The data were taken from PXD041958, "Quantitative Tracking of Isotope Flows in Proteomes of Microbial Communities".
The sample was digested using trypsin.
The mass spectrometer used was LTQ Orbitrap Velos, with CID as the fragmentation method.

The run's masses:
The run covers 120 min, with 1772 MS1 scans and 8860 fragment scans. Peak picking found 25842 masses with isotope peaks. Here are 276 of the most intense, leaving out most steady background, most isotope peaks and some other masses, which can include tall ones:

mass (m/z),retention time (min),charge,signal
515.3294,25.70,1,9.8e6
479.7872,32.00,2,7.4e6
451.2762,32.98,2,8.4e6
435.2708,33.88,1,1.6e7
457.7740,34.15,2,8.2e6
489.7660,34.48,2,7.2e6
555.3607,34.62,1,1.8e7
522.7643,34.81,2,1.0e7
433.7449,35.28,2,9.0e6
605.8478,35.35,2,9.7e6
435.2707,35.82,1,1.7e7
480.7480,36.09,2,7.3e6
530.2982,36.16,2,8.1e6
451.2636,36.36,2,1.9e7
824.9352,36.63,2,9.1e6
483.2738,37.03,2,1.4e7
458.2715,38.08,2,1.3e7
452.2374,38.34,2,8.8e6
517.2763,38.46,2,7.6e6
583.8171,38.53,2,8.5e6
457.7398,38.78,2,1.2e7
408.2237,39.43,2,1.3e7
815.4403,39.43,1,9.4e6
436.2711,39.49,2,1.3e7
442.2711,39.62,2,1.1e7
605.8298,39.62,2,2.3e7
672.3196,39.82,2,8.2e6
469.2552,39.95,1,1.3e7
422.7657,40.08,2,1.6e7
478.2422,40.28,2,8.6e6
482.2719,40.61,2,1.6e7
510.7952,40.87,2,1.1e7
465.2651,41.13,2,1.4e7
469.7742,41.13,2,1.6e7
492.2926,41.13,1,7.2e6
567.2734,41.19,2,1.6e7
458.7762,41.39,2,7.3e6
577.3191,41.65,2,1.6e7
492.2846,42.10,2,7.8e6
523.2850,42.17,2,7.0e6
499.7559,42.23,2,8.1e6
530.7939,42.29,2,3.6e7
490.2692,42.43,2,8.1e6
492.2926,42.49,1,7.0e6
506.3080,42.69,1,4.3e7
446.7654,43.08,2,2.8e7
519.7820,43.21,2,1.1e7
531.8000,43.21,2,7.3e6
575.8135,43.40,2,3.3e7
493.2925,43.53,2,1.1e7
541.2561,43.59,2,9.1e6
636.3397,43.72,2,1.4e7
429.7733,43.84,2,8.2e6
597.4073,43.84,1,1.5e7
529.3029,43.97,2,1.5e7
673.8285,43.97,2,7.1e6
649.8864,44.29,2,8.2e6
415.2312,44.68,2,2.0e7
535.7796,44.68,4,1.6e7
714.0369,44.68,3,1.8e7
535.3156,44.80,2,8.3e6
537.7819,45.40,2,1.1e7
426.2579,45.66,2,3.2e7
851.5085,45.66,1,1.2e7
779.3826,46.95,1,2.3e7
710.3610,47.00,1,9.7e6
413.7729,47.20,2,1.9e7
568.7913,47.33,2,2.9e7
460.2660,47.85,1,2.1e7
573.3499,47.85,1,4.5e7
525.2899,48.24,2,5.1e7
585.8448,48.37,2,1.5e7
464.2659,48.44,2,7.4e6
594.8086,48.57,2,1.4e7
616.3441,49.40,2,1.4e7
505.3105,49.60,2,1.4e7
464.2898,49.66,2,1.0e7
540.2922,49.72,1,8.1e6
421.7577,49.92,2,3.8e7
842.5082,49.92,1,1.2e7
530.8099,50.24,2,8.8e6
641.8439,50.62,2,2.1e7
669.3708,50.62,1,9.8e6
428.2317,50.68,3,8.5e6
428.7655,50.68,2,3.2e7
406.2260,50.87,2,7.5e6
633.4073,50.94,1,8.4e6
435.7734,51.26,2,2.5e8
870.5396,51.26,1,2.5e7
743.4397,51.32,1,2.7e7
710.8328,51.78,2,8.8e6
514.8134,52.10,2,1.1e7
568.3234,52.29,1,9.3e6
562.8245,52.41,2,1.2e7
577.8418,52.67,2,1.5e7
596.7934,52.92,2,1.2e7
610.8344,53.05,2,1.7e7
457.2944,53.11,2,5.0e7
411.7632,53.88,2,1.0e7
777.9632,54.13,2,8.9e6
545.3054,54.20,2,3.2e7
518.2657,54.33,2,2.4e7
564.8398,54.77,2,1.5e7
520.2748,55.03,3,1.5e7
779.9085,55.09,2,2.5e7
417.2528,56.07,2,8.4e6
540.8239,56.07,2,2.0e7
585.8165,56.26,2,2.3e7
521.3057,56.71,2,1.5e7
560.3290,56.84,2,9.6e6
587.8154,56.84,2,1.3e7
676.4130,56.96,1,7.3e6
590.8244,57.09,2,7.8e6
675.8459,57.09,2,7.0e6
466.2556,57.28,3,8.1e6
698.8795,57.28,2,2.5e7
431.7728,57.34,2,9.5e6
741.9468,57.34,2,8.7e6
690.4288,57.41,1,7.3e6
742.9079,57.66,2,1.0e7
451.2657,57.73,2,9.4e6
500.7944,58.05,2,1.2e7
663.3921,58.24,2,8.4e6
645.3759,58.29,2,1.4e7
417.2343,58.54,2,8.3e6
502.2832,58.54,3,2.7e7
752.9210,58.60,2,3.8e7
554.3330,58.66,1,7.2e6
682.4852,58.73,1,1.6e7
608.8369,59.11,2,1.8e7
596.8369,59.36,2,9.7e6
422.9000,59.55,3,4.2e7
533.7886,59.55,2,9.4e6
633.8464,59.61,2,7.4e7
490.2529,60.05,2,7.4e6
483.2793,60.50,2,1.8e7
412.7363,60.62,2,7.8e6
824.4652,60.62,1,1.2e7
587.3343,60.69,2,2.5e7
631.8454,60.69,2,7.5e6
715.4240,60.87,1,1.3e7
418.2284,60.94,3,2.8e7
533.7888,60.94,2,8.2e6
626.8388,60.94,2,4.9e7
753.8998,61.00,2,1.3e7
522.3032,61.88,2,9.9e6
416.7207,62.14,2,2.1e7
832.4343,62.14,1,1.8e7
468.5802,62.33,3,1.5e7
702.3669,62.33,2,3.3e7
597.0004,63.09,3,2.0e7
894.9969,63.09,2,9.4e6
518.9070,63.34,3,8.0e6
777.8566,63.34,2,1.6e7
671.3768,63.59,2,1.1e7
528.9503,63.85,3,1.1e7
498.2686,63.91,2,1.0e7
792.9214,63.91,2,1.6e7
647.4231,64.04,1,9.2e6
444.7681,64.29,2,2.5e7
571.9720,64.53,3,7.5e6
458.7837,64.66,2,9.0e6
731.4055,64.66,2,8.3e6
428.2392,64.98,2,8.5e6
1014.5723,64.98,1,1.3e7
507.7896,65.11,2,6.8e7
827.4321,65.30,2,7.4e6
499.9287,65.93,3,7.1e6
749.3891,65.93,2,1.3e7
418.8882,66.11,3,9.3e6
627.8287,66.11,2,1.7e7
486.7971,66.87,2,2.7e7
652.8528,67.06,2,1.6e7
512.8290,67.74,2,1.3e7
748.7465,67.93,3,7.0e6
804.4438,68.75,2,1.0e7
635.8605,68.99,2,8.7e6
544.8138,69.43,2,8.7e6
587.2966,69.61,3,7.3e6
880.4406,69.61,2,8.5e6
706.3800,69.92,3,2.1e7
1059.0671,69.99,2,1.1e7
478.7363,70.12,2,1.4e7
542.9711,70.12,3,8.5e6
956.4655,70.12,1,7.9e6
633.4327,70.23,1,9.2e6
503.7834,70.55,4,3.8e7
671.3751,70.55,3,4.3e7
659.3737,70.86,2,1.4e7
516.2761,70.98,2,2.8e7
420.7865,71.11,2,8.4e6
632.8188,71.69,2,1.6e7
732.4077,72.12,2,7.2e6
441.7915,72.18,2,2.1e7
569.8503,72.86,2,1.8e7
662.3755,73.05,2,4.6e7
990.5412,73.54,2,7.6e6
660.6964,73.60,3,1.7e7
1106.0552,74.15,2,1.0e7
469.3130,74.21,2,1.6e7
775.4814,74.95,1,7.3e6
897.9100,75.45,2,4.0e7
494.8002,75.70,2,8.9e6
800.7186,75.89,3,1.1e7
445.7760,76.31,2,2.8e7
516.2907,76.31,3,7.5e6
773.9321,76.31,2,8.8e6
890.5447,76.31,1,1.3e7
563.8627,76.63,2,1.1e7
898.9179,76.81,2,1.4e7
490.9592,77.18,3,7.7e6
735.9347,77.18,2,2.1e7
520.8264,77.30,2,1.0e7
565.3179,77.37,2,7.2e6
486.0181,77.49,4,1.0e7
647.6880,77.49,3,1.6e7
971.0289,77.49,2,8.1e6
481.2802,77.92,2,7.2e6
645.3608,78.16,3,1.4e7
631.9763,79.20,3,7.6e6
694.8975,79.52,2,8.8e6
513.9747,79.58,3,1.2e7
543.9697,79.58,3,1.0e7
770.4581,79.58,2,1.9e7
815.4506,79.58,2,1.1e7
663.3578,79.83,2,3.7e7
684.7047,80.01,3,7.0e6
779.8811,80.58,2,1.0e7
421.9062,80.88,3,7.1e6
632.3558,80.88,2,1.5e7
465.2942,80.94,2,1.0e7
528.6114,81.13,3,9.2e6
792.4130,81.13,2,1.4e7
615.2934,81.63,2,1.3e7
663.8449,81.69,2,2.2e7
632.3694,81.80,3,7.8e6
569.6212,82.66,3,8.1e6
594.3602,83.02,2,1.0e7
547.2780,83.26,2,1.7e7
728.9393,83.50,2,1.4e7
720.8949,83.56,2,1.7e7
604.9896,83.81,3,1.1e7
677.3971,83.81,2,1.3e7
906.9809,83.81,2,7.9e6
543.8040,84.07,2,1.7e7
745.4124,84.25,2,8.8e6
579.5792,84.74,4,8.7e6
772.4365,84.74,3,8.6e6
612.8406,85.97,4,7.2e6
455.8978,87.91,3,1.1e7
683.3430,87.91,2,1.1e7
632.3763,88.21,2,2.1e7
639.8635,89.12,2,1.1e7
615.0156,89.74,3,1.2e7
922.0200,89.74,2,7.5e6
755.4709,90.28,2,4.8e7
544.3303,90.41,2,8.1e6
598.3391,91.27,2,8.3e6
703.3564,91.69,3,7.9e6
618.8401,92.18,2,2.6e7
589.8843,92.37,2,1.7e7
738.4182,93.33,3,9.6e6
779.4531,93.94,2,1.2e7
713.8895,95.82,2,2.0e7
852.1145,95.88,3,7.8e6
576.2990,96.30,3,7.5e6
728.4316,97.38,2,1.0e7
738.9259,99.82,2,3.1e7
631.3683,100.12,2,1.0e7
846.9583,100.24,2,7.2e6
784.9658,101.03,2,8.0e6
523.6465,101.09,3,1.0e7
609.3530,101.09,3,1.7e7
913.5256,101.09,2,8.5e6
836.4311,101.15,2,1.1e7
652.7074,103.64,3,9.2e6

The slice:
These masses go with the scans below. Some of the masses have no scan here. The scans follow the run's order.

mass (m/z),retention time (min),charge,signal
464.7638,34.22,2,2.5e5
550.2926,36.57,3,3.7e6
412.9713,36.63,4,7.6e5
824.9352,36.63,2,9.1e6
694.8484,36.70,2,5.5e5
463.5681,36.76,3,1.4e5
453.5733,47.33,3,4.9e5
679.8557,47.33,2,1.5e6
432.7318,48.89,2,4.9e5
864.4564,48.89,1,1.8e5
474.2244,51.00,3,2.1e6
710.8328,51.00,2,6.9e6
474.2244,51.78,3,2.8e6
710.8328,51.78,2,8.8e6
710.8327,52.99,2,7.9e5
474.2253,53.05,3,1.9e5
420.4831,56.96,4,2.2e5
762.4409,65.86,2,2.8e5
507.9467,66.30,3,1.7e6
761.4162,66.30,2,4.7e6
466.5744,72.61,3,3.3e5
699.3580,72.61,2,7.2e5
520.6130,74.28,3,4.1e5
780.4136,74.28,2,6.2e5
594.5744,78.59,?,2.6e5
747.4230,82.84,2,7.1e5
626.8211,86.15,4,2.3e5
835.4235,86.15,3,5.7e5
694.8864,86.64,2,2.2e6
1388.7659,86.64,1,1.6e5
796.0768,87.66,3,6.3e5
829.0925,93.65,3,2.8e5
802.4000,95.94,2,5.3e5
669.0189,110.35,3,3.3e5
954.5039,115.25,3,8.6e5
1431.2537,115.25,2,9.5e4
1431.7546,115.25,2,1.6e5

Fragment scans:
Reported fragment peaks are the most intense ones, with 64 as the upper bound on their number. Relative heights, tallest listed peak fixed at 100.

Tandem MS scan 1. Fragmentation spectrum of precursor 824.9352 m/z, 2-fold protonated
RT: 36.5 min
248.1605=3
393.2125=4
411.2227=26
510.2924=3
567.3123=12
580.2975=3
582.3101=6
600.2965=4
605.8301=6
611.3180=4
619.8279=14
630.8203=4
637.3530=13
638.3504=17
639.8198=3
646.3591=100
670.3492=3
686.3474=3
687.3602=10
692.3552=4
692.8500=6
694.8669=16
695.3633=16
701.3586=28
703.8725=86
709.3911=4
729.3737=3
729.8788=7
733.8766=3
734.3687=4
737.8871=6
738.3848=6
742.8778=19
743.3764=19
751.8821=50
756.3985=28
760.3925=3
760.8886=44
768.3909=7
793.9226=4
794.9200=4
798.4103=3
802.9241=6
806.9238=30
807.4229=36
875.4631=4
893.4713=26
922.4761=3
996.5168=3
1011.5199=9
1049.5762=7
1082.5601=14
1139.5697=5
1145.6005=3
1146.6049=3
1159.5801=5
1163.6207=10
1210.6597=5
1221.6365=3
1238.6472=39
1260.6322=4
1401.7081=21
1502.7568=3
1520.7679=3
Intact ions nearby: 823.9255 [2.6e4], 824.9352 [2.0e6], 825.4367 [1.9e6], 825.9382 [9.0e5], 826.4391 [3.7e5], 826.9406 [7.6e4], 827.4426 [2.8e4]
Top hit: IQ[Deamidated]DKNRPSAAGVYTK
ID confidence: confident, 99%
Interpreted peaks: 248.1605 -> y2 | 393.2125 -> y3-H2O | 411.2227 -> y3 | 510.2924 -> y4 | 567.3123 -> y5 | 582.3101 -> y11++ | 600.2965 -> b5 | 611.3180 -> b12-NH3++ | 619.8279 -> b12++ | 637.3530 -> y12-H2O++ | 638.3504 -> y6 | 646.3591 -> y12++ | 692.3552 -> y7-NH3 | 692.8500 -> b13-NH3++ | 694.8669 -> y13-H2O++ | 695.3633 -> y13-NH3++ | 701.3586 -> b13++ | 703.8725 -> y13++ | 709.3911 -> y7 | 738.3848 -> b6-H2O | 742.8778 -> b14-H2O++ | 743.3764 -> b14-NH3++ | 751.8821 -> b14++ | 756.3985 -> b6 | 768.3909 -> y14++ | 875.4631 -> y9-H2O | 893.4713 -> y9 | 922.4761 -> b8-H2O | 1011.5199 -> b9 | 1049.5762 -> y10 | 1082.5601 -> b10 | 1139.5697 -> b11 | 1145.6005 -> y11-H2O | 1146.6049 -> y11-H2O M+1 | 1163.6207 -> y11 | 1210.6597 -> a12 | 1238.6472 -> b12 | 1401.7081 -> b13 | 1502.7568 -> b14

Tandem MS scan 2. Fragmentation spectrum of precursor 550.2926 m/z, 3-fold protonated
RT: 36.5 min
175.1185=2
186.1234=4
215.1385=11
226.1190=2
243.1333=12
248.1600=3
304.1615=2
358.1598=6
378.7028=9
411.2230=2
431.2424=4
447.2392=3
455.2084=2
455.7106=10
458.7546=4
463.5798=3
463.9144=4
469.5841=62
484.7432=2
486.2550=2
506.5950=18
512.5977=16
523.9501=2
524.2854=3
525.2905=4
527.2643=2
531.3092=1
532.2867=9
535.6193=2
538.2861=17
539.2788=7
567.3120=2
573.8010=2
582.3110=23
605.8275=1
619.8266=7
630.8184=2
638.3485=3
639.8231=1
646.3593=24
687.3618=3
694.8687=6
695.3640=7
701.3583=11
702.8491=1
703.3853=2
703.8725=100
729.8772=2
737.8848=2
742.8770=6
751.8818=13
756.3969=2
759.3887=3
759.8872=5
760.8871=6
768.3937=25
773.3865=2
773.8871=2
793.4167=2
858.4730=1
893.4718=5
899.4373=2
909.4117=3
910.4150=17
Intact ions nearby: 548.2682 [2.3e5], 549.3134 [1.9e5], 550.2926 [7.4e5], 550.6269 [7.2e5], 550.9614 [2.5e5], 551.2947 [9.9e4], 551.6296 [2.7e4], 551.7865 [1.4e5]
Same neutral mass as scan 1, in a different charge state and at about the same time. Recurring here: that scan's y3, y5, y6, y9, y11++, y12++, y13++ and y14++.
Top hit: IQ[Deamidated]DKNRPSAAGVYTK
ID confidence: confident, 99%
Interpreted peaks: 215.1385 -> a2 | 243.1333 -> b2 | 248.1600 -> y2 | 358.1598 -> b3 | 378.7028 -> b6++ | 411.2230 -> y3 | 431.2424 -> y12+++ | 447.2392 -> y9++ | 469.5841 -> y13+++ | 486.2550 -> b4 | 512.5977 -> y14+++ | 525.2905 -> y10++ | 567.3120 -> y5 | 573.8010 -> y11-NH3++ | 582.3110 -> y11++ | 619.8266 -> b12++ | 638.3485 -> y6 | 646.3593 -> y12++ | 694.8687 -> y13-H2O++ | 695.3640 -> y13-NH3++ | 701.3583 -> b13++ | 703.8725 -> y13++ | 742.8770 -> b14-H2O++ | 751.8818 -> b14++ | 756.3969 -> b6 | 759.3887 -> y14-H2O++ | 759.8872 -> y14-H2O++ M+1 | 768.3937 -> y14++ | 893.4718 -> y9

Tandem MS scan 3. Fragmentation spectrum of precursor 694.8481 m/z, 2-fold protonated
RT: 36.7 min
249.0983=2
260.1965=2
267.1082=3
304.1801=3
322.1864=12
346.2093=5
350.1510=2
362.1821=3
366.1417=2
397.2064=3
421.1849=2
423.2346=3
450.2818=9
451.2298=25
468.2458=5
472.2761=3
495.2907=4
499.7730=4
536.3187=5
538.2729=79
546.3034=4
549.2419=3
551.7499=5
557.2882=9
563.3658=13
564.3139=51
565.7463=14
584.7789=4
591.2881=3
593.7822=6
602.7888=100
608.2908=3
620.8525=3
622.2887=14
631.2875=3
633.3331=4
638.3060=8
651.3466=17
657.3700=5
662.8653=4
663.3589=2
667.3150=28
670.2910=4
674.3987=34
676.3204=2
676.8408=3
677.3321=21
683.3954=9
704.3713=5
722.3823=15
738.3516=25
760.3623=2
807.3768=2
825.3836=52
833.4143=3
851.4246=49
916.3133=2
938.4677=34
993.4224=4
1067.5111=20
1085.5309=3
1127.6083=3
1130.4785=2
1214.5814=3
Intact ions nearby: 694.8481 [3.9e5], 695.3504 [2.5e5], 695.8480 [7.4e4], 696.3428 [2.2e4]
Top hit: LAHELSAEPHER
ID confidence: confident, 99%
Interpreted peaks: 249.0983 -> internal-HE-H2O | 267.1082 -> internal-HE | 304.1801 -> b3-H2O | 322.1864 -> b3 | 423.2346 -> a4 | 451.2298 -> b4 | 536.3187 -> a5 | 538.2729 -> y4 | 546.3034 -> b5-H2O | 564.3139 -> b5 | 593.7822 -> y10-H2O++ | 602.7888 -> y10++ | 633.3331 -> b6-H2O | 638.3060 -> y11++ | 651.3466 -> b6 | 667.3150 -> y5 | 704.3713 -> b7-H2O | 722.3823 -> b7 | 738.3516 -> y6 | 807.3768 -> y7-H2O | 825.3836 -> y7 | 833.4143 -> b8-H2O | 851.4246 -> b8 | 938.4677 -> y8 | 1067.5111 -> y9 | 1085.5309 -> b10 | 1214.5814 -> b11

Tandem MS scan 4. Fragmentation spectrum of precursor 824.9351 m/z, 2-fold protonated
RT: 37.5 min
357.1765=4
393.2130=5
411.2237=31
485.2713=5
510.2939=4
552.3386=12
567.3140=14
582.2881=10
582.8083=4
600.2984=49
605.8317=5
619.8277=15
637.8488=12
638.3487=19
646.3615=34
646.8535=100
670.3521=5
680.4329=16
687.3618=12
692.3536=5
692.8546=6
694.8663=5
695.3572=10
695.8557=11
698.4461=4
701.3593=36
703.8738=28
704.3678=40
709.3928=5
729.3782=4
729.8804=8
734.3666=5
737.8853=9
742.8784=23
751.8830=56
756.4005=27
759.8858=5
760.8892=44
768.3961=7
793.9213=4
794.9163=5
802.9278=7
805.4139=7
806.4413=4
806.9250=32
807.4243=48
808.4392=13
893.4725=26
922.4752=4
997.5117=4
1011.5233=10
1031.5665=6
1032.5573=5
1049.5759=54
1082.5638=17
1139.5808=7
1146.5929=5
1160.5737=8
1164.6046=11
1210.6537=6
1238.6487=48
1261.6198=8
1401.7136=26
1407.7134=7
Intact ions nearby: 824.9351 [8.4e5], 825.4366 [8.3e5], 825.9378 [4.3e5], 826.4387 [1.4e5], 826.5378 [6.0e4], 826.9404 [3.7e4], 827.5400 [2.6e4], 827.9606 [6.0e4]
Same precursor as scan 1. A modification may sit on another residue here, which would move the fragments between the two sites. Shared peaks include that scan's y3, y4, y5, y6, y7, y9, y10 and y14++.
Top hit: IQDKN[Deamidated]RPSAAGVYTK
ID confidence: confident, 99%
Interpreted peaks: 357.1765 -> b3 | 393.2130 -> y3-H2O | 411.2237 -> y3 | 485.2713 -> b4 | 510.2939 -> y4 | 567.3140 -> y5 | 582.2881 -> b5-H2O | 582.8083 -> y11++ | 600.2984 -> b5 | 619.8277 -> b12++ | 637.8488 -> y12-H2O++ | 638.3487 -> y6 | 646.8535 -> y12++ | 692.8546 -> b13-NH3++ | 695.3572 -> y13-H2O++ | 695.8557 -> y13-NH3++ | 701.3593 -> b13++ | 704.3678 -> y13++ | 709.3928 -> y7 | 742.8784 -> b14-H2O++ | 751.8830 -> b14++ | 756.4005 -> b6 | 759.8858 -> y14-NH3++ | 768.3961 -> y14++ | 893.4725 -> y9 | 922.4752 -> b8-H2O | 1011.5233 -> b9 | 1031.5665 -> y10-H2O | 1032.5573 -> y10-NH3 | 1049.5759 -> y10 | 1082.5638 -> b10 | 1139.5808 -> b11 | 1146.5929 -> y11-H2O | 1164.6046 -> y11 | 1210.6537 -> a12 | 1238.6487 -> b12 | 1401.7136 -> b13 | 1407.7134 -> y13

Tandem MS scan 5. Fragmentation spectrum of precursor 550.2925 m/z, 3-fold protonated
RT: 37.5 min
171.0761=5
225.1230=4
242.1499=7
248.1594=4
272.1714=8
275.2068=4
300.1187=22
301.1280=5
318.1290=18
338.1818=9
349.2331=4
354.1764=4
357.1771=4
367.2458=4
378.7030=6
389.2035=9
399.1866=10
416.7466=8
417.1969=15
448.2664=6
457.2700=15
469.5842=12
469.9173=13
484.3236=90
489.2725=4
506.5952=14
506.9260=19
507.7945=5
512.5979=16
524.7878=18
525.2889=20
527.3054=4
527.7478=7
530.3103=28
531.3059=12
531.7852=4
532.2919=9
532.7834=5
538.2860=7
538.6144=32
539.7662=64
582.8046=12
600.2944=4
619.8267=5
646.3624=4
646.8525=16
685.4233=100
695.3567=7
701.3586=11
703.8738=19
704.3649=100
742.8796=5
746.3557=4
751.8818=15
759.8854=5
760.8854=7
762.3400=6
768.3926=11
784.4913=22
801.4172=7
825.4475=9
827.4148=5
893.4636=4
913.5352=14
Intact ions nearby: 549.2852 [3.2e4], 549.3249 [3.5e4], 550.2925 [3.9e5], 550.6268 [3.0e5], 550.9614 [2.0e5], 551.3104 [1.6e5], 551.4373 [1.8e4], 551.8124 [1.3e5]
Same neutral mass as scan 4, at another charge and at about the same time. Recurring here: that scan's b12++, b13++, b14++, y9, y11++, y12++, y13++ and y14++.
Top hit: IQDKN[Deamidated]RPSAAGVYTK
ID confidence: confident, 99%
Interpreted peaks: 225.1230 -> b2-NH3 | 242.1499 -> b2 | 248.1594 -> y2 | 357.1771 -> b3 | 378.7030 -> b6++ | 512.5979 -> y14+++ | 525.2889 -> y10++ | 532.7834 -> b10-H2O++ | 582.8046 -> y11++ | 600.2944 -> b5 | 619.8267 -> b12++ | 646.8525 -> y12++ | 695.3567 -> y13-H2O++ | 701.3586 -> b13++ | 704.3649 -> y13++ | 742.8796 -> b14-H2O++ | 751.8818 -> b14++ | 759.8854 -> y14-NH3++ | 768.3926 -> y14++ | 893.4636 -> y9

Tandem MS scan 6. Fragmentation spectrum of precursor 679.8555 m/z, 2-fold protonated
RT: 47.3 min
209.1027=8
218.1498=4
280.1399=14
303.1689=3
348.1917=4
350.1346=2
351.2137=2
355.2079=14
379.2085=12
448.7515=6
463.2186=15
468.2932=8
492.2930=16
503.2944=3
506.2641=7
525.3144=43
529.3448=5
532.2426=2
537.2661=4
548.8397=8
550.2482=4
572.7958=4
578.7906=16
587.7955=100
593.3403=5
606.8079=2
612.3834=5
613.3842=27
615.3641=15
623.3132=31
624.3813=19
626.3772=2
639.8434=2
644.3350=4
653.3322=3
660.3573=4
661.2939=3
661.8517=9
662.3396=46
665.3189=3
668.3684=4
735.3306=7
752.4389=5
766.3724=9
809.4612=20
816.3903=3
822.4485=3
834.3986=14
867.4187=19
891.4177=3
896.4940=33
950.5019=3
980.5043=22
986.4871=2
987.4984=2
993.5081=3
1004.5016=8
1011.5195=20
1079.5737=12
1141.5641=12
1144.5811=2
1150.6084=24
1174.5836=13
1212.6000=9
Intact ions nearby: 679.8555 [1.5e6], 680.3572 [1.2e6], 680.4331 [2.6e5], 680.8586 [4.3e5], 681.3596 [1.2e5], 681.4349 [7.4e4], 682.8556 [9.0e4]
Top hit: IAYDSGQVGLHAK
ID confidence: confident, 99%
Interpreted peaks: 209.1027 -> internal-HA | 218.1498 -> y2 | 348.1917 -> b3 | 350.1346 -> internal-AYD | 355.2079 -> y3 | 379.2085 -> internal-GLHA | 448.7515 -> y9++ | 463.2186 -> b4 | 468.2932 -> y4 | 506.2641 -> y10++ | 525.3144 -> y5 | 532.2426 -> b5-H2O | 550.2482 -> b5 | 578.7906 -> y11-H2O++ | 587.7955 -> y11++ | 606.8079 -> b12++ | 623.3132 -> y12++ | 624.3813 -> y6 | 735.3306 -> b7 | 752.4389 -> y7 | 809.4612 -> y8 | 816.3903 -> b8-H2O | 834.3986 -> b8 | 891.4177 -> b9 | 896.4940 -> y9 | 986.4871 -> b10-H2O | 987.4984 -> b10-H2O M+1 | 993.5081 -> y10-H2O | 1004.5016 -> b10 | 1011.5195 -> y10 | 1141.5641 -> b11 | 1174.5836 -> y11 | 1212.6000 -> b12

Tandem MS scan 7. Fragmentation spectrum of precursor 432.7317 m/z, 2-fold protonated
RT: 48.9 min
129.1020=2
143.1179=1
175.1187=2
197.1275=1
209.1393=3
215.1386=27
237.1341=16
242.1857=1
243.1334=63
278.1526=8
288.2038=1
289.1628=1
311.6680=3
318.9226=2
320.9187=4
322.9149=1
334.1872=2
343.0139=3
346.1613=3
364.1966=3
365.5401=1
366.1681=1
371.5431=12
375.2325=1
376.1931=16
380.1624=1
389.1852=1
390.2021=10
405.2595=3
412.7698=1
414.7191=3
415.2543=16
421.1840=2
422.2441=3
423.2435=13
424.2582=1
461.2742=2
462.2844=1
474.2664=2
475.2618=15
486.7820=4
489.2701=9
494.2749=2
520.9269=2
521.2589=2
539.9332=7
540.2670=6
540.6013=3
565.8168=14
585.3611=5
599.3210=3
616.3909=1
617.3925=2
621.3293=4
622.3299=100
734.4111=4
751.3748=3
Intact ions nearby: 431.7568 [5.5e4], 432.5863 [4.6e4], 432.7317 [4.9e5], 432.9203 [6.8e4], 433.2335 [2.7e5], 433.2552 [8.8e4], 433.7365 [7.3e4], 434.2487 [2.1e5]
Top hit: IEFVSNR
ID confidence: confident, 99%
Interpreted peaks: 175.1187 -> y1 | 215.1386 -> a2 | 243.1334 -> b2 | 289.1628 -> y2 | 311.6680 -> y5++ | 376.1931 -> y3 | 390.2021 -> b3 | 461.2742 -> a4 | 475.2618 -> y4 | 489.2701 -> b4 | 622.3299 -> y5 | 751.3748 -> y6

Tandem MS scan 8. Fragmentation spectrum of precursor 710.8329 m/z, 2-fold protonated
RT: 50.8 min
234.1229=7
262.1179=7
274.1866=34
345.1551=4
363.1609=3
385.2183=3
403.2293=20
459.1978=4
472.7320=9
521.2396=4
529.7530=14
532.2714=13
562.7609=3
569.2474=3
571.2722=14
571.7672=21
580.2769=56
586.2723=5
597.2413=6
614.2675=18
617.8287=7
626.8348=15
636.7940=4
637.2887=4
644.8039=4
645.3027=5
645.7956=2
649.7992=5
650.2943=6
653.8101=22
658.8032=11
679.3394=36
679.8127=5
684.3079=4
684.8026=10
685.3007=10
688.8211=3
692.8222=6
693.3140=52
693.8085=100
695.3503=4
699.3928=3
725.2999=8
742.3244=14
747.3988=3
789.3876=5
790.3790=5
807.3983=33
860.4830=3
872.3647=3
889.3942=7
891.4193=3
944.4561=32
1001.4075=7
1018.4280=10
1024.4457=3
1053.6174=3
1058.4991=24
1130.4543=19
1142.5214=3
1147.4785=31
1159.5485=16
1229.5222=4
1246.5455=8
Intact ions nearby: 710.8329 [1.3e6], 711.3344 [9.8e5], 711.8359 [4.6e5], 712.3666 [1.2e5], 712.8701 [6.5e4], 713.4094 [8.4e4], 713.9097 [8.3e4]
Top hit: NFTNHQFEQ[Deamidated]VR
ID confidence: confident, 99%
Interpreted peaks: 234.1229 -> a2 | 262.1179 -> b2 | 274.1866 -> y2 | 345.1551 -> b3-H2O | 385.2183 -> y3-H2O | 403.2293 -> y3 | 459.1978 -> b4-H2O | 472.7320 -> y7++ | 521.2396 -> y8-NH3++ | 529.7530 -> y8++ | 532.2714 -> y4 | 571.2722 -> y9-H2O++ | 571.7672 -> y9-NH3++ | 580.2769 -> y9++ | 586.2723 -> a5 | 597.2413 -> b5-NH3 | 614.2675 -> b5 | 644.8039 -> y10-H2O++ | 645.3027 -> y10-NH3++ | 653.8101 -> y10++ | 679.3394 -> y5 | 725.2999 -> b6-NH3 | 742.3244 -> b6 | 789.3876 -> y6-H2O | 790.3790 -> y6-NH3 | 807.3983 -> y6 | 872.3647 -> b7-NH3 | 889.3942 -> b7 | 944.4561 -> y7 | 1001.4075 -> b8-NH3 | 1018.4280 -> b8 | 1058.4991 -> y8 | 1130.4543 -> b9-NH3 | 1142.5214 -> y9-NH3 | 1147.4785 -> b9 | 1159.5485 -> y9 | 1229.5222 -> b10-NH3 | 1246.5455 -> b10

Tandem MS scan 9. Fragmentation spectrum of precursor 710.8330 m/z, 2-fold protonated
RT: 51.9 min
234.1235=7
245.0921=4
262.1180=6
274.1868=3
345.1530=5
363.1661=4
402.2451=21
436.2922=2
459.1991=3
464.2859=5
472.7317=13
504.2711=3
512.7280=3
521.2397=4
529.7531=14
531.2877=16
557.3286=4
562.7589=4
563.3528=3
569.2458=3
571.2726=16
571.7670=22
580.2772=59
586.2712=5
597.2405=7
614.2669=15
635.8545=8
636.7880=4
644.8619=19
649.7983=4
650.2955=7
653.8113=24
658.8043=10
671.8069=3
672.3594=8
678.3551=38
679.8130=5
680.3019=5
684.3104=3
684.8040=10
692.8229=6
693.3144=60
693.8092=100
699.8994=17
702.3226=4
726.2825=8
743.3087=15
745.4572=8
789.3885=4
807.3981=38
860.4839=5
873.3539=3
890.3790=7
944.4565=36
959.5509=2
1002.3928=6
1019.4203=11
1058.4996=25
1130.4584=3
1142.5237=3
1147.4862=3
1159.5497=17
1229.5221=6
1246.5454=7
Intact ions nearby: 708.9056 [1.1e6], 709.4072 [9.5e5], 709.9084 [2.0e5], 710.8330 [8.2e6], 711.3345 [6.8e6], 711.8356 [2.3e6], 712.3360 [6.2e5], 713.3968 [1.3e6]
The same precursor as scan 8. A modification may sit on another residue here, which would move the fragments between the two sites. Shared peaks include scan 8's y6, y7, y7++, y8, y8++, y9, y9++ and y10++.
Top hit: NFTNHQ[Deamidated]FEQVR
ID confidence: confident, 99%
Interpreted peaks: 234.1235 -> a2 | 245.0921 -> b2-NH3 | 262.1180 -> b2 | 274.1868 -> y2 | 345.1530 -> b3-H2O | 363.1661 -> b3 | 402.2451 -> y3 | 459.1991 -> b4-H2O | 472.7317 -> y7++ | 521.2397 -> y8-NH3++ | 529.7531 -> y8++ | 531.2877 -> y4 | 571.2726 -> y9-H2O++ | 571.7670 -> y9-NH3++ | 580.2772 -> y9++ | 586.2712 -> a5 | 597.2405 -> b5-NH3 | 614.2669 -> b5 | 653.8113 -> y10++ | 678.3551 -> y5 | 702.3226 -> precursor-NH3++ | 726.2825 -> b6-NH3 | 743.3087 -> b6 | 789.3885 -> y6-H2O | 807.3981 -> y6 | 873.3539 -> b7-NH3 | 890.3790 -> b7 | 944.4565 -> y7 | 1002.3928 -> b8-NH3 | 1019.4203 -> b8 | 1058.4996 -> y8 | 1130.4584 -> b9-NH3 | 1142.5237 -> y9-NH3 | 1147.4862 -> b9 | 1159.5497 -> y9 | 1229.5221 -> b10-NH3 | 1246.5454 -> b10

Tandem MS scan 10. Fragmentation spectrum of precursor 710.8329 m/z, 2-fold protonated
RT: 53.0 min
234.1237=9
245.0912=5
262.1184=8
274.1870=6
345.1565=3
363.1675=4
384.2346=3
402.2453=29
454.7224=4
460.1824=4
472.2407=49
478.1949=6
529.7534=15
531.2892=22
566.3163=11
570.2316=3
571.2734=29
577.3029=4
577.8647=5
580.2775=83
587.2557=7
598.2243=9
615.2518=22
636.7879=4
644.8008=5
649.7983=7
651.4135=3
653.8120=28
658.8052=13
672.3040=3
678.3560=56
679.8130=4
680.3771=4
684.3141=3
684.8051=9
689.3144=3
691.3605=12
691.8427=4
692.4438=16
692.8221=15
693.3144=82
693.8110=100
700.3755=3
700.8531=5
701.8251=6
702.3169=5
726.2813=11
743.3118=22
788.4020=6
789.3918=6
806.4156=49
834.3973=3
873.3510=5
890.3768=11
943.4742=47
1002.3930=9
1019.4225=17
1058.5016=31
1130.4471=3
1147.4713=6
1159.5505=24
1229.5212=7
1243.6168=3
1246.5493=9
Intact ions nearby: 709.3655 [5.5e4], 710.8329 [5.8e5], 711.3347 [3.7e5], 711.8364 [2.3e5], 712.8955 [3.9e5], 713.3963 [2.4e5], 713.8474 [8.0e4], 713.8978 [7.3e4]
Same precursor as scan 8, but 2 min later. A modification may sit on another residue here, which would move the fragments between the two sites. Shared peaks include that scan's b9, b10, y2, y8, y8++, y9, y9++ and y10++.
Top hit: NFTN[Deamidated]HQFEQVR
ID confidence: confident, 99%
Interpreted peaks: 234.1237 -> a2 | 245.0912 -> b2-NH3 | 262.1184 -> b2 | 274.1870 -> y2 | 345.1565 -> b3-H2O | 363.1675 -> b3 | 384.2346 -> y3-H2O | 402.2453 -> y3 | 460.1824 -> b4-H2O | 472.2407 -> y7++ | 478.1949 -> b4 | 529.7534 -> y8++ | 531.2892 -> y4 | 571.2734 -> y9-H2O++ | 580.2775 -> y9++ | 587.2557 -> a5 | 598.2243 -> b5-NH3 | 615.2518 -> b5 | 644.8008 -> y10-H2O++ | 653.8120 -> y10++ | 678.3560 -> y5 | 701.8251 -> precursor-H2O++ | 702.3169 -> precursor-NH3++ | 726.2813 -> b6-NH3 | 743.3118 -> b6 | 788.4020 -> y6-H2O | 789.3918 -> y6-NH3 | 806.4156 -> y6 | 873.3510 -> b7-NH3 | 890.3768 -> b7 | 943.4742 -> y7 | 1002.3930 -> b8-NH3 | 1019.4225 -> b8 | 1058.5016 -> y8 | 1130.4471 -> b9-NH3 | 1147.4713 -> b9 | 1159.5505 -> y9 | 1229.5212 -> b10-NH3 | 1246.5493 -> b10

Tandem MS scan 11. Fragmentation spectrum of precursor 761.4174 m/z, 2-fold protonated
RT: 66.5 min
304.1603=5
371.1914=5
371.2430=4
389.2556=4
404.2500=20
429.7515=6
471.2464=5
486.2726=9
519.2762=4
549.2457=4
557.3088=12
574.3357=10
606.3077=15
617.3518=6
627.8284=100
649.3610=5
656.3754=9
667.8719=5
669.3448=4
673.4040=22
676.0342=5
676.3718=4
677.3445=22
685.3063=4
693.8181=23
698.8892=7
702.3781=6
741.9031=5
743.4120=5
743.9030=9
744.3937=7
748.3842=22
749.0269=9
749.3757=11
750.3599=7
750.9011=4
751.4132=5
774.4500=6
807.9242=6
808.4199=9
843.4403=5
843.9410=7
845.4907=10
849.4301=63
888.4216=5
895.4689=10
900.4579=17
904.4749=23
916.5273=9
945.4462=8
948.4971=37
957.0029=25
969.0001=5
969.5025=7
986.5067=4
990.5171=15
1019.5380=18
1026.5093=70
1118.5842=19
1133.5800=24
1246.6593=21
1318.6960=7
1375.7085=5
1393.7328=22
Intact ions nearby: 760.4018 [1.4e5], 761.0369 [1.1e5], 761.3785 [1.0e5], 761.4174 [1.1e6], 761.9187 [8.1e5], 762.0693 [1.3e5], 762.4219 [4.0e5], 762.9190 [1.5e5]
Top hit: KFLNAVTAASDSLGK
ID confidence: confident, 99%
Interpreted peaks: 371.2430 -> b3-H2O | 389.2556 -> b3 | 404.2500 -> y4 | 486.2726 -> b4-NH3 | 519.2762 -> y5 | 557.3088 -> b5-NH3 | 574.3357 -> b5 | 606.3077 -> y6 | 656.3754 -> b6-NH3 | 673.4040 -> b6 | 677.3445 -> y7 | 748.3842 -> y8 | 774.4500 -> b7 | 845.4907 -> b8 | 849.4301 -> y9 | 916.5273 -> b9 | 948.4971 -> y10 | 1019.5380 -> y11 | 1118.5842 -> b11 | 1133.5800 -> y12 | 1246.6593 -> y13 | 1318.6960 -> b13 | 1375.7085 -> b14 | 1393.7328 -> y14

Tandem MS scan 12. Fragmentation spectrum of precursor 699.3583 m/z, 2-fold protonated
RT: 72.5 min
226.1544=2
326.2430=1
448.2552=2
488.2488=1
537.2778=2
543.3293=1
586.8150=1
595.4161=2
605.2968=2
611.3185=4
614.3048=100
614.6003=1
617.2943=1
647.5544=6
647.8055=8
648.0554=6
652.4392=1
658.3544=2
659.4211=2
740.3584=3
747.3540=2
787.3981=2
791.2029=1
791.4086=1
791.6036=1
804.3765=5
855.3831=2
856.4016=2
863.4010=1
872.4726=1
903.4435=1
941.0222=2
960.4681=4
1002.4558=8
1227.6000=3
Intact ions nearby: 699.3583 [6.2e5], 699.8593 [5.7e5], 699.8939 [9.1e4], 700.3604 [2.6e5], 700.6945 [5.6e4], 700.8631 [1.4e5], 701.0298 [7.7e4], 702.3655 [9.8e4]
Top hit: GIPKFDEYGPFK
ID confidence: confident, 99%
Interpreted peaks: 226.1544 -> internal-PK | 448.2552 -> y4 | 488.2488 -> internal-PKFD | 543.3293 -> b5 | 605.2968 -> y10-H2O++ | 611.3185 -> y5 | 614.3048 -> y10++ | 617.2943 -> b11-H2O++ | 658.3544 -> b6 | 740.3584 -> y6 | 787.3981 -> b7 | 855.3831 -> y7 | 1002.4558 -> y8 | 1227.6000 -> y10

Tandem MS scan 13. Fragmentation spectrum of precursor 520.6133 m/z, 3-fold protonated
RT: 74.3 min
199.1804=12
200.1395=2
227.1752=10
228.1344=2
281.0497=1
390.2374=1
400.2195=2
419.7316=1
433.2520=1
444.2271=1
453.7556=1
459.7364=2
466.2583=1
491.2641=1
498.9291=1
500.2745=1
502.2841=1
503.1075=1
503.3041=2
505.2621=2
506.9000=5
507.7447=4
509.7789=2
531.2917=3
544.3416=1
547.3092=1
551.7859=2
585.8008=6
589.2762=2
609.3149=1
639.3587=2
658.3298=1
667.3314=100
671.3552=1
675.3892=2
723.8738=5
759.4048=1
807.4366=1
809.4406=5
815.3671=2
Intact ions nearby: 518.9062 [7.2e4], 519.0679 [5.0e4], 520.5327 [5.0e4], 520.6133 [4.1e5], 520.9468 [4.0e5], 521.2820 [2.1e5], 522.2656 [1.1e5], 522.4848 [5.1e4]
Top hit: LLYDGSHVMGLVAGK
ID confidence: probable, 90%
Interpreted peaks: 199.1804 -> a2 | 227.1752 -> b2 | 228.1344 -> internal-VAG | 390.2374 -> b3 | 491.2641 -> y10-NH3++ | 505.2621 -> b4 | 544.3416 -> y6 | 585.8008 -> y12++ | 658.3298 -> y13-H2O++ | 667.3314 -> y13++ | 675.3892 -> y7 | 723.8738 -> y14++

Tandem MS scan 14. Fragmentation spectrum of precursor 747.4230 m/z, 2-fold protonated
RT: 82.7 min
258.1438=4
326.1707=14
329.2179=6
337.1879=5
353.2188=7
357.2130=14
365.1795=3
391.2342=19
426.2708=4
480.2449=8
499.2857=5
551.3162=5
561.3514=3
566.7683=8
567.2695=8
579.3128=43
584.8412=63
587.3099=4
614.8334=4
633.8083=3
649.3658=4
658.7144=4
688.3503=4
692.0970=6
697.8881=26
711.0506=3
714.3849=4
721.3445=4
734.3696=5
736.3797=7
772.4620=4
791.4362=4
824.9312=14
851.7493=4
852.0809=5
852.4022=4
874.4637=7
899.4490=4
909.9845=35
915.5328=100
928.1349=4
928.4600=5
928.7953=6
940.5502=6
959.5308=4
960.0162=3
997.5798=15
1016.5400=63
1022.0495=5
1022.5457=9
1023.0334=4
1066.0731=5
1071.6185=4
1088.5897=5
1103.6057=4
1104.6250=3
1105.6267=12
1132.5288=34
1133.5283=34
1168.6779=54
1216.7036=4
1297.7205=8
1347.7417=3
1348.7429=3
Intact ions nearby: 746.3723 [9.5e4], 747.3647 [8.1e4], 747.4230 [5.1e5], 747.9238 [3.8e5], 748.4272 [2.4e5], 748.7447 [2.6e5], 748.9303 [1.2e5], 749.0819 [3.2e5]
Top hit: VPEPGVPSGIGLLMK
ID confidence: confident, 99%
Interpreted peaks: 258.1438 -> internal-SGI | 326.1707 -> b3 | 391.2342 -> y3 | 480.2449 -> b5 | 499.2857 -> y10-NH3++ | 551.3162 -> a6 | 561.3514 -> y5 | 579.3128 -> b6 | 584.8412 -> y12++ | 649.3658 -> y13++ | 697.8881 -> y14++ | 915.5328 -> y9 | 997.5798 -> y10-NH3 | 1071.6185 -> y11 | 1103.6057 -> b12 | 1168.6779 -> y12 | 1216.7036 -> b13 | 1297.7205 -> y13 | 1347.7417 -> b14 | 1348.7429 -> b14 M+1

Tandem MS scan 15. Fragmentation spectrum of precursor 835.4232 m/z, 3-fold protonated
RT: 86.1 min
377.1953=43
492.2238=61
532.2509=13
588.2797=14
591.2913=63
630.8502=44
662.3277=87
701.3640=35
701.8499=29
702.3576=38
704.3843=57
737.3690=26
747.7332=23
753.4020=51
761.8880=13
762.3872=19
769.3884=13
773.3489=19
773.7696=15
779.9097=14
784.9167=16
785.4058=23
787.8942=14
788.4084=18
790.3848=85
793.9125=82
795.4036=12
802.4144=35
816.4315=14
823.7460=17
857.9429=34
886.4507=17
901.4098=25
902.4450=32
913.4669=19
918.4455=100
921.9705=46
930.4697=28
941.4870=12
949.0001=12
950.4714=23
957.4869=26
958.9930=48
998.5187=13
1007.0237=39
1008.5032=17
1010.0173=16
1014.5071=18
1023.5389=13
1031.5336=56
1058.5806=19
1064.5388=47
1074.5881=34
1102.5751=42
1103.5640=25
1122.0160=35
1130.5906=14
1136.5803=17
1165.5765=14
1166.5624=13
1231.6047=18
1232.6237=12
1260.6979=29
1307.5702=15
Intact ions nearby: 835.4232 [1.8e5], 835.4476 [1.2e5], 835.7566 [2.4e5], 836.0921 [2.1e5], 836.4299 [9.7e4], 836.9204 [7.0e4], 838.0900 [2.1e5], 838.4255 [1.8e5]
Top hit: MDVNKLTQKSQEALQQAVDMAR
ID confidence: confident, 99%
Interpreted peaks: 377.1953 -> y3 | 492.2238 -> y4 | 588.2797 -> b5 | 591.2913 -> y5 | 662.3277 -> y6 | 701.3640 -> b6 | 701.8499 -> b12++ | 702.3576 -> b12++ M+1 | 737.3690 -> b13++ | 753.4020 -> y20+++ | 784.9167 -> b14-H2O++ | 785.4058 -> b14-NH3++ | 787.8942 -> y14++ | 790.3848 -> y7 | 793.9125 -> b14++ | 802.4144 -> b7 | 857.9429 -> b15++ | 901.4098 -> y8-NH3 | 902.4450 -> y16++ | 913.4669 -> b16-NH3++ | 918.4455 -> y8 | 921.9705 -> b16++ | 930.4697 -> b8 | 950.4714 -> y17-NH3++ | 957.4869 -> b17++ | 958.9930 -> y17++ | 998.5187 -> b18-NH3++ | 1007.0237 -> b18++ | 1014.5071 -> y9-NH3 | 1031.5336 -> y9 | 1064.5388 -> b19++ | 1102.5751 -> y10 | 1165.5765 -> b21++ | 1231.6047 -> y11

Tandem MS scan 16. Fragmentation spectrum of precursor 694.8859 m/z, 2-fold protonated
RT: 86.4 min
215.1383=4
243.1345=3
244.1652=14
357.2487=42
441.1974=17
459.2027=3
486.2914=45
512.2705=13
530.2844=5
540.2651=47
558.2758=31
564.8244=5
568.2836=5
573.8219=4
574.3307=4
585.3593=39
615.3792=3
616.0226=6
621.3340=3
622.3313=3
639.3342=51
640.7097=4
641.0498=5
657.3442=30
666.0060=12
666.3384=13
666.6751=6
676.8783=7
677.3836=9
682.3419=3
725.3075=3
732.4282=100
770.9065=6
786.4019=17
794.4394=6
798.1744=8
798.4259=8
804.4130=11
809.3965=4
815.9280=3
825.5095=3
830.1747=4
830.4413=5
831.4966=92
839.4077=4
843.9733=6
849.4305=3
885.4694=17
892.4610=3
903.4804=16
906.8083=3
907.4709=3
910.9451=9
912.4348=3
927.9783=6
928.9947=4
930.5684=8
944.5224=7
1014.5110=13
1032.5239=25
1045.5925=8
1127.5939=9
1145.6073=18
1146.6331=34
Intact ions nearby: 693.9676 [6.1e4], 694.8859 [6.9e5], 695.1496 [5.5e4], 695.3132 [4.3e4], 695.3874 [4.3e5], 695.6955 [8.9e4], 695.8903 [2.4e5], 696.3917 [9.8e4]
Top hit: EITDVVFVELPK
ID confidence: confident, 99%
Interpreted peaks: 215.1383 -> a2 | 243.1345 -> b2 | 244.1652 -> y2 | 357.2487 -> y3 | 441.1974 -> b4-H2O | 459.2027 -> b4 | 486.2914 -> y4 | 530.2844 -> a5 | 540.2651 -> b5-H2O | 558.2758 -> b5 | 573.8219 -> y10++ | 585.3593 -> y5 | 639.3342 -> b6-H2O | 657.3442 -> b6 | 732.4282 -> y6 | 786.4019 -> b7-H2O | 804.4130 -> b7 | 831.4966 -> y7 | 885.4694 -> b8-H2O | 903.4804 -> b8 | 930.5684 -> y8 | 1014.5110 -> b9-H2O | 1032.5239 -> b9 | 1045.5925 -> y9 | 1127.5939 -> b10-H2O | 1145.6073 -> b10 | 1146.6331 -> y10

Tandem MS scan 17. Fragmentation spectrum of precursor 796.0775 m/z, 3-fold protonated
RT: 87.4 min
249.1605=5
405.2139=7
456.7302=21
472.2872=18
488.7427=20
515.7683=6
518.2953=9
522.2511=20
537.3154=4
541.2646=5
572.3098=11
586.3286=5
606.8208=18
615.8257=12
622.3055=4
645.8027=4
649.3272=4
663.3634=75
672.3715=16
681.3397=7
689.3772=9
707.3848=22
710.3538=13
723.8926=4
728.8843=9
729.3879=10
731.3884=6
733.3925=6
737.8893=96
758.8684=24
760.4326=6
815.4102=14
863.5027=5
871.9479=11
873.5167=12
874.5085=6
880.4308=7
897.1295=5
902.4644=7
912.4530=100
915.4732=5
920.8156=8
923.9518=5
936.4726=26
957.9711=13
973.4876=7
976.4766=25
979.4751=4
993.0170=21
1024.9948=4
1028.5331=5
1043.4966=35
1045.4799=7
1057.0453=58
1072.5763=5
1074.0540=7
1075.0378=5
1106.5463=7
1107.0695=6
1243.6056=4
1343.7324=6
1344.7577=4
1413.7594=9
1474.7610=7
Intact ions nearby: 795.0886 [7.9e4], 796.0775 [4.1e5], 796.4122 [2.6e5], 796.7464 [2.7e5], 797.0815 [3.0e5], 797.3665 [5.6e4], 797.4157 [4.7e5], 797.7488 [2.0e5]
Top hit: RLFQDGAELISIMPNDNPSIR
ID confidence: probable, 90%
Interpreted peaks: 456.7302 -> y8++ | 472.2872 -> y4 | 515.7683 -> b9++ | 522.2511 -> y9++ | 572.3098 -> b10++ | 586.3286 -> y5 | 606.8208 -> b11-H2O++ | 615.8257 -> b11++ | 622.3055 -> y11++ | 663.3634 -> b12-H2O++ | 672.3715 -> b12++ | 728.8843 -> b13-H2O++ | 729.3879 -> b13-H2O++ M+1 | 737.8893 -> b13++ | 815.4102 -> y7 | 912.4530 -> y8 | 957.9711 -> b17++ | 976.4766 -> y18-H2O++ | 1043.4966 -> y9 | 1106.5463 -> b20++ | 1243.6056 -> y11 | 1343.7324 -> b12 | 1474.7610 -> b13

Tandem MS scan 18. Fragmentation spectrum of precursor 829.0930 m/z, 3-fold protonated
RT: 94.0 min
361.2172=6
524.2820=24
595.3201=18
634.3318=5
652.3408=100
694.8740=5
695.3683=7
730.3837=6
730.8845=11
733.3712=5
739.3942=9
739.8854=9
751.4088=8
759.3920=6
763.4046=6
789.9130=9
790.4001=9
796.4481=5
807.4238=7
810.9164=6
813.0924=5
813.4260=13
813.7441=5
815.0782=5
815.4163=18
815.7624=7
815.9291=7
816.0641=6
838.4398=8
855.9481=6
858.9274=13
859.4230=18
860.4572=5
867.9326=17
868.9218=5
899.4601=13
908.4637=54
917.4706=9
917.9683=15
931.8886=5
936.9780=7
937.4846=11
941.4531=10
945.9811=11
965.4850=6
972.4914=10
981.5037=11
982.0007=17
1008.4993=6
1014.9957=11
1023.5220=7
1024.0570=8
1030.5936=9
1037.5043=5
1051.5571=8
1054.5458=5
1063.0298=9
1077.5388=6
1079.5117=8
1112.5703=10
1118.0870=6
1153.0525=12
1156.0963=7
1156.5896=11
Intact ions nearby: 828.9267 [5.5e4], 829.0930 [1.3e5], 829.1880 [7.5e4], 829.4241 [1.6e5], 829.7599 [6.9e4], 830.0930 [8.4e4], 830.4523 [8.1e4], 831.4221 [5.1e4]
Top hit: SVLLEFSMTPLDKGESVGAYVSR
ID confidence: confident, 99%
Interpreted peaks: 361.2172 -> y3 | 524.2820 -> y4 | 595.3201 -> y5 | 634.3318 -> y6-H2O | 652.3408 -> y6 | 730.3837 -> y14-H2O++ | 730.8845 -> y14-NH3++ | 739.3942 -> y14++ | 751.4088 -> y7 | 789.9130 -> y15++ | 815.4163 -> b15-H2O++ | 838.4398 -> y8 | 858.9274 -> b16-H2O++ | 859.4230 -> b16-NH3++ | 867.9326 -> b16++ | 908.4637 -> b17-H2O++ | 917.4706 -> b17++ | 917.9683 -> b17++ M+1 | 936.9780 -> b18-H2O++ | 937.4846 -> b18-H2O++ M+1 | 945.9811 -> b18++ | 972.4914 -> y18++ | 981.5037 -> b19++ | 982.0007 -> b19++ M+1 | 1008.4993 -> b9 | 1063.0298 -> b20++ | 1112.5703 -> b21++ | 1156.0963 -> b22++ | 1156.5896 -> b22++ M+1

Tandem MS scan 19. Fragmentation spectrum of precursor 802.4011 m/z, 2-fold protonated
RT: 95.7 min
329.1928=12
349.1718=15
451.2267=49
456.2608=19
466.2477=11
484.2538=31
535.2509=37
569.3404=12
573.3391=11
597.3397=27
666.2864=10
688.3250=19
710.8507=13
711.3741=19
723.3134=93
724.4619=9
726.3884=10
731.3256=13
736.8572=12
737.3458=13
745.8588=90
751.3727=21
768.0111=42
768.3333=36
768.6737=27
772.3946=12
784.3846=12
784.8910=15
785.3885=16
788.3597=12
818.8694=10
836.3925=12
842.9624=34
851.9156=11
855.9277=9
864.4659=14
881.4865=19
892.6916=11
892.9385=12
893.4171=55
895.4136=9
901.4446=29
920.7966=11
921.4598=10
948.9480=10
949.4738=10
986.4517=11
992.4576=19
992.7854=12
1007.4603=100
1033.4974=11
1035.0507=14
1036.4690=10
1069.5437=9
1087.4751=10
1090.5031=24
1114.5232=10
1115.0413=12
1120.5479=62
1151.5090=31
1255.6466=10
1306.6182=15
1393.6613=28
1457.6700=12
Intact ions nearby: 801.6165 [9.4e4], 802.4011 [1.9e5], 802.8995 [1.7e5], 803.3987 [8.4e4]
Top hit: LPSWINGIGMWSDK
ID confidence: confident, 99%
Interpreted peaks: 349.1718 -> y3 | 456.2608 -> a4 | 466.2477 -> b4-H2O | 484.2538 -> b4 | 535.2509 -> y4 | 569.3404 -> a5 | 597.3397 -> b5 | 666.2864 -> y5 | 688.3250 -> y12-H2O++ | 711.3741 -> b6 | 723.3134 -> y6 | 736.8572 -> y13-H2O++ | 737.3458 -> y13-NH3++ | 745.8588 -> y13++ | 751.3727 -> b7-NH3 | 836.3925 -> y7 | 864.4659 -> b8-NH3 | 881.4865 -> b8 | 893.4171 -> y8 | 1007.4603 -> y9 | 1069.5437 -> b10 | 1120.5479 -> y10 | 1255.6466 -> b11 | 1306.6182 -> y11 | 1393.6613 -> y12 | 1457.6700 -> b13

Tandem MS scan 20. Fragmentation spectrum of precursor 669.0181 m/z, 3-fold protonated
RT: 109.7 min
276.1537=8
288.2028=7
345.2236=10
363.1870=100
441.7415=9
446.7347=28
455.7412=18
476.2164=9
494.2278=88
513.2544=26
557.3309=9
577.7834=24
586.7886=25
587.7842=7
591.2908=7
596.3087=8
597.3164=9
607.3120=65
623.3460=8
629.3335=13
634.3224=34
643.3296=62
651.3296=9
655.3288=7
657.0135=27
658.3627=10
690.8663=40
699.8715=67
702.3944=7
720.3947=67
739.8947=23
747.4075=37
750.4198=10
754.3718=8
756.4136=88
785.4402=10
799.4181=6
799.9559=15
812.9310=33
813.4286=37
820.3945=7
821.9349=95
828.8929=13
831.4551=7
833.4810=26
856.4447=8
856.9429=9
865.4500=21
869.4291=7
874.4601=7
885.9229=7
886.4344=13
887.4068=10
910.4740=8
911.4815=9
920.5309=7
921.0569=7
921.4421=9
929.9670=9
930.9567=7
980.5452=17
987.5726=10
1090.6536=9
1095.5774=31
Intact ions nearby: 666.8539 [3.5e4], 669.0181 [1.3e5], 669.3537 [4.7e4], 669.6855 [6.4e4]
Top hit: N[Deamidated]GRGPLGTGVDFILLMSEK
ID confidence: probable, 90%
Interpreted peaks: 276.1537 -> y2 | 363.1870 -> y3 | 446.7347 -> b10-H2O++ | 455.7412 -> b10++ | 476.2164 -> y4-H2O | 494.2278 -> y4 | 513.2544 -> b11++ | 577.7834 -> b12-H2O++ | 586.7886 -> b12++ | 596.3087 -> b6 | 607.3120 -> y5 | 634.3224 -> b13-H2O++ | 643.3296 -> b13++ | 690.8663 -> b14-H2O++ | 699.8715 -> b14++ | 720.3947 -> y6 | 747.4075 -> b15-H2O++ | 756.4136 -> b15++ | 812.9310 -> b16-H2O++ | 813.4286 -> b16-NH3++ | 821.9349 -> b16++ | 833.4810 -> y7 | 856.4447 -> b17-H2O++ | 856.9429 -> b17-NH3++ | 865.4500 -> b17++ | 910.4740 -> b10 | 911.4815 -> b10 M+1 | 929.9670 -> b18++ | 980.5452 -> y8 | 1095.5774 -> y9

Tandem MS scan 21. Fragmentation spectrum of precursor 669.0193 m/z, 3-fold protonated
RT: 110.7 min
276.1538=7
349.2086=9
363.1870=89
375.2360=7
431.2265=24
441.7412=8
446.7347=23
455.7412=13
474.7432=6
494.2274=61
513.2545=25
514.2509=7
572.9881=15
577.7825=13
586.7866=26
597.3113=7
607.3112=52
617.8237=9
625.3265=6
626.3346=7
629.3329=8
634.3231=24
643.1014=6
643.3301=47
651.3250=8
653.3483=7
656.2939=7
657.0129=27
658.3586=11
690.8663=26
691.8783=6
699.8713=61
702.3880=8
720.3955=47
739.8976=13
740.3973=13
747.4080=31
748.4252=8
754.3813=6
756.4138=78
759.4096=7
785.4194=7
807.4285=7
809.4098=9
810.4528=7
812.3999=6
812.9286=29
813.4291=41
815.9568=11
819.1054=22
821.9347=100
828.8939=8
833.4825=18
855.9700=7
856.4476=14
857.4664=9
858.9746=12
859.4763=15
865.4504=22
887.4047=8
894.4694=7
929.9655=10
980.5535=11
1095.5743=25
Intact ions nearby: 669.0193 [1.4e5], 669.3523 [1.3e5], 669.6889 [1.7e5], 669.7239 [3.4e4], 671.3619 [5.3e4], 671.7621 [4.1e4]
Same precursor as scan 20. Shared peaks include scan 20's y2, y3, y4, y5, y6, y7, y8 and y9.
Top hit: N[Deamidated]GRGPLGTGVDFILLMSEK
ID confidence: probable, 95%
Interpreted peaks: 276.1538 -> y2 | 363.1870 -> y3 | 446.7347 -> b10-H2O++ | 455.7412 -> b10++ | 494.2274 -> y4 | 513.2545 -> b11++ | 577.7825 -> b12-H2O++ | 586.7866 -> b12++ | 607.3112 -> y5 | 617.8237 -> y11-NH3++ | 626.3346 -> y11++ | 634.3231 -> b13-H2O++ | 643.3301 -> b13++ | 690.8663 -> b14-H2O++ | 699.8713 -> b14++ | 702.3880 -> y6-H2O | 720.3955 -> y6 | 747.4080 -> b15-H2O++ | 754.3813 -> b8 | 756.4138 -> b15++ | 812.9286 -> b16-H2O++ | 813.4291 -> b16-NH3++ | 821.9347 -> b16++ | 833.4825 -> y7 | 856.4476 -> b17-H2O++ | 865.4504 -> b17++ | 929.9655 -> b18++ | 980.5535 -> y8 | 1095.5743 -> y9

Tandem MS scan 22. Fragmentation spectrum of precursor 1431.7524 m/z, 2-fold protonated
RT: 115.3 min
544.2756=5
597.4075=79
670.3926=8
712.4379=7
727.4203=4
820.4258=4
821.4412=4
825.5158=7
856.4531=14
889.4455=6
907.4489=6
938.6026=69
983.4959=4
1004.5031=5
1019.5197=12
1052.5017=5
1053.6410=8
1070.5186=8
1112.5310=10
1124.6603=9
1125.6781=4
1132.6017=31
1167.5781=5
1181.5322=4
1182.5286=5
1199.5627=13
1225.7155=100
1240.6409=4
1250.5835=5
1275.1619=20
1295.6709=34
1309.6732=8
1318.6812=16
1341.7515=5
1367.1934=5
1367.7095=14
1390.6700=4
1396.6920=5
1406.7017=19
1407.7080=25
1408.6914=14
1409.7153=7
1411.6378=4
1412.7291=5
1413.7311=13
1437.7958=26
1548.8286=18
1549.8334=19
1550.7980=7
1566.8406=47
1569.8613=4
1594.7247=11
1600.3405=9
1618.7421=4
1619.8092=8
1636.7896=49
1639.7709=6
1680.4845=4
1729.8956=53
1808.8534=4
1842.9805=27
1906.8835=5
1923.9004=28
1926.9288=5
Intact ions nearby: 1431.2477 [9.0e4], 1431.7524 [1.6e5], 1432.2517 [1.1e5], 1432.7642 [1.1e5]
Top hit: KPSPFLGEYLYEPDTADILDVLIPR via the M+1 peak
ID confidence: confident, 99%
Interpreted peaks: 544.2756 -> internal-PFLGE | 597.4075 -> y5 | 670.3926 -> b6 | 712.4379 -> y6 | 727.4203 -> b7 | 825.5158 -> y7 | 856.4531 -> b8 | 938.6026 -> y8 | 1019.5197 -> b9 | 1053.6410 -> y9 | 1124.6603 -> y10 | 1132.6017 -> b10 | 1225.7155 -> y11 | 1275.1619 -> y22++ | 1295.6709 -> b11 | 1309.6732 -> y23-H2O++ | 1318.6812 -> y23++ | 1367.1934 -> y24++ | 1406.7017 -> b12-H2O | 1407.7080 -> b12-H2O M+1 | 1437.7958 -> y13 | 1548.8286 -> y14-H2O | 1549.8334 -> y14-NH3 | 1566.8406 -> y14 | 1636.7896 -> b14 | 1729.8956 -> y15 | 1808.8534 -> b16 | 1842.9805 -> y16 | 1906.8835 -> b17-NH3 | 1923.9004 -> b17

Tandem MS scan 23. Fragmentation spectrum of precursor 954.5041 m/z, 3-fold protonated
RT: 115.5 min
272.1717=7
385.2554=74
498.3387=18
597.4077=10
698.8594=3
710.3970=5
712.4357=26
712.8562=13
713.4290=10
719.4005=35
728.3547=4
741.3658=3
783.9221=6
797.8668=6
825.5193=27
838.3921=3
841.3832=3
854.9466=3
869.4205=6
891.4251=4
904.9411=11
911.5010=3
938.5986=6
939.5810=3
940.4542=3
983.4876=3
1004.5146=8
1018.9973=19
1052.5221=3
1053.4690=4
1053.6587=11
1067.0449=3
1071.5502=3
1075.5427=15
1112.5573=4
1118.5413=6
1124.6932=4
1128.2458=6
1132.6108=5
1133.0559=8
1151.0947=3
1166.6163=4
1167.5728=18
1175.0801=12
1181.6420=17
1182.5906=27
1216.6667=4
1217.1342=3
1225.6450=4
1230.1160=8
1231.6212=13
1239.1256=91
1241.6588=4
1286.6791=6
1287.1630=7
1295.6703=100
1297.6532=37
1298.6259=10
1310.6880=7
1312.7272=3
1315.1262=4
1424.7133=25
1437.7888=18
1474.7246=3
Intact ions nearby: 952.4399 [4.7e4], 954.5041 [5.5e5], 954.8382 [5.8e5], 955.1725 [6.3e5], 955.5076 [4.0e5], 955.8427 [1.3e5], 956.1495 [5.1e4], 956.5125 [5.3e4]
Top hit: KPSPFLGEYLYEPDTADILDVLIPR
ID confidence: confident, 99%
Interpreted peaks: 272.1717 -> y2 | 385.2554 -> y3 | 498.3387 -> y4 | 597.4077 -> y5 | 712.4357 -> y6 | 712.8562 -> b12++ | 719.4005 -> y13++ | 783.9221 -> y14++ | 825.5193 -> y7 | 869.4205 -> b15++ | 904.9411 -> b16++ | 938.5986 -> y8 | 1018.9973 -> b18++ | 1075.5427 -> b19++ | 1132.6108 -> b10 | 1133.0559 -> b20++ | 1182.5906 -> b21++ | 1230.1160 -> b22-H2O++ | 1239.1256 -> b22++ | 1286.6791 -> b23-H2O++ | 1287.1630 -> b23-NH3++ | 1295.6703 -> b11 | 1424.7133 -> b12 | 1437.7888 -> y13

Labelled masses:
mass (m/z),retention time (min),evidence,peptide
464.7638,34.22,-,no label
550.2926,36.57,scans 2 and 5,IQDKN[Deamidated]RPSAAGVYTK
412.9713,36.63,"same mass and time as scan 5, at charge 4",IQDKN[Deamidated]RPSAAGVYTK
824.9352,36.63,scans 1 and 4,IQDKN[Deamidated]RPSAAGVYTK
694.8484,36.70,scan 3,LAHELSAEPHER
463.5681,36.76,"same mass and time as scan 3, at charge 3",LAHELSAEPHER
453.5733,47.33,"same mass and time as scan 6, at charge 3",IAYDSGQVGLHAK
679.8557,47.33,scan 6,IAYDSGQVGLHAK
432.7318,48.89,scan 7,IEFVSNR
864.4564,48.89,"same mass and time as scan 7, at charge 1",IEFVSNR
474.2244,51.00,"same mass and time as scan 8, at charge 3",NFTNHQFEQ[Deamidated]VR
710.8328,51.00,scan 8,NFTNHQFEQ[Deamidated]VR
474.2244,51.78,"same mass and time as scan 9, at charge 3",NFTNHQ[Deamidated]FEQVR
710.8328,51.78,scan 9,NFTNHQ[Deamidated]FEQVR
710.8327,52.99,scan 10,NFTN[Deamidated]HQFEQVR
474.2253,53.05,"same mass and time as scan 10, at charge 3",NFTN[Deamidated]HQFEQVR
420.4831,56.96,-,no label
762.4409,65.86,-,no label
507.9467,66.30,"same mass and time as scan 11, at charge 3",KFLNAVTAASDSLGK
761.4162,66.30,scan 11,KFLNAVTAASDSLGK
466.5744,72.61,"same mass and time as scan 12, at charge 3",GIPKFDEYGPFK
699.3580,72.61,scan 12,GIPKFDEYGPFK
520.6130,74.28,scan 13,LLYDGSHVMGLVAGK
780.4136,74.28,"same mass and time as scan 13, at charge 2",LLYDGSHVMGLVAGK
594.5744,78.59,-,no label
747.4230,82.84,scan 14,VPEPGVPSGIGLLMK
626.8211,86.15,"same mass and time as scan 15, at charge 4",MDVNKLTQKSQEALQQAVDMAR
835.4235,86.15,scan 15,MDVNKLTQKSQEALQQAVDMAR
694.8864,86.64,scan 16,EITDVVFVELPK
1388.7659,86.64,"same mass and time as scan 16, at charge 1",EITDVVFVELPK
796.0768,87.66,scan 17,RLFQDGAELISIMPNDNPSIR
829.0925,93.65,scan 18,SVLLEFSMTPLDKGESVGAYVSR
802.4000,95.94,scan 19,LPSWINGIGMWSDK
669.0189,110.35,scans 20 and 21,N[Deamidated]GRGPLGTGVDFILLMSEK
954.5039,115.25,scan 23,KPSPFLGEYLYEPDTADILDVLIPR
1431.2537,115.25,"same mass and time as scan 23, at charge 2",KPSPFLGEYLYEPDTADILDVLIPR
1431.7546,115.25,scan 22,KPSPFLGEYLYEPDTADILDVLIPR via the M+1 peak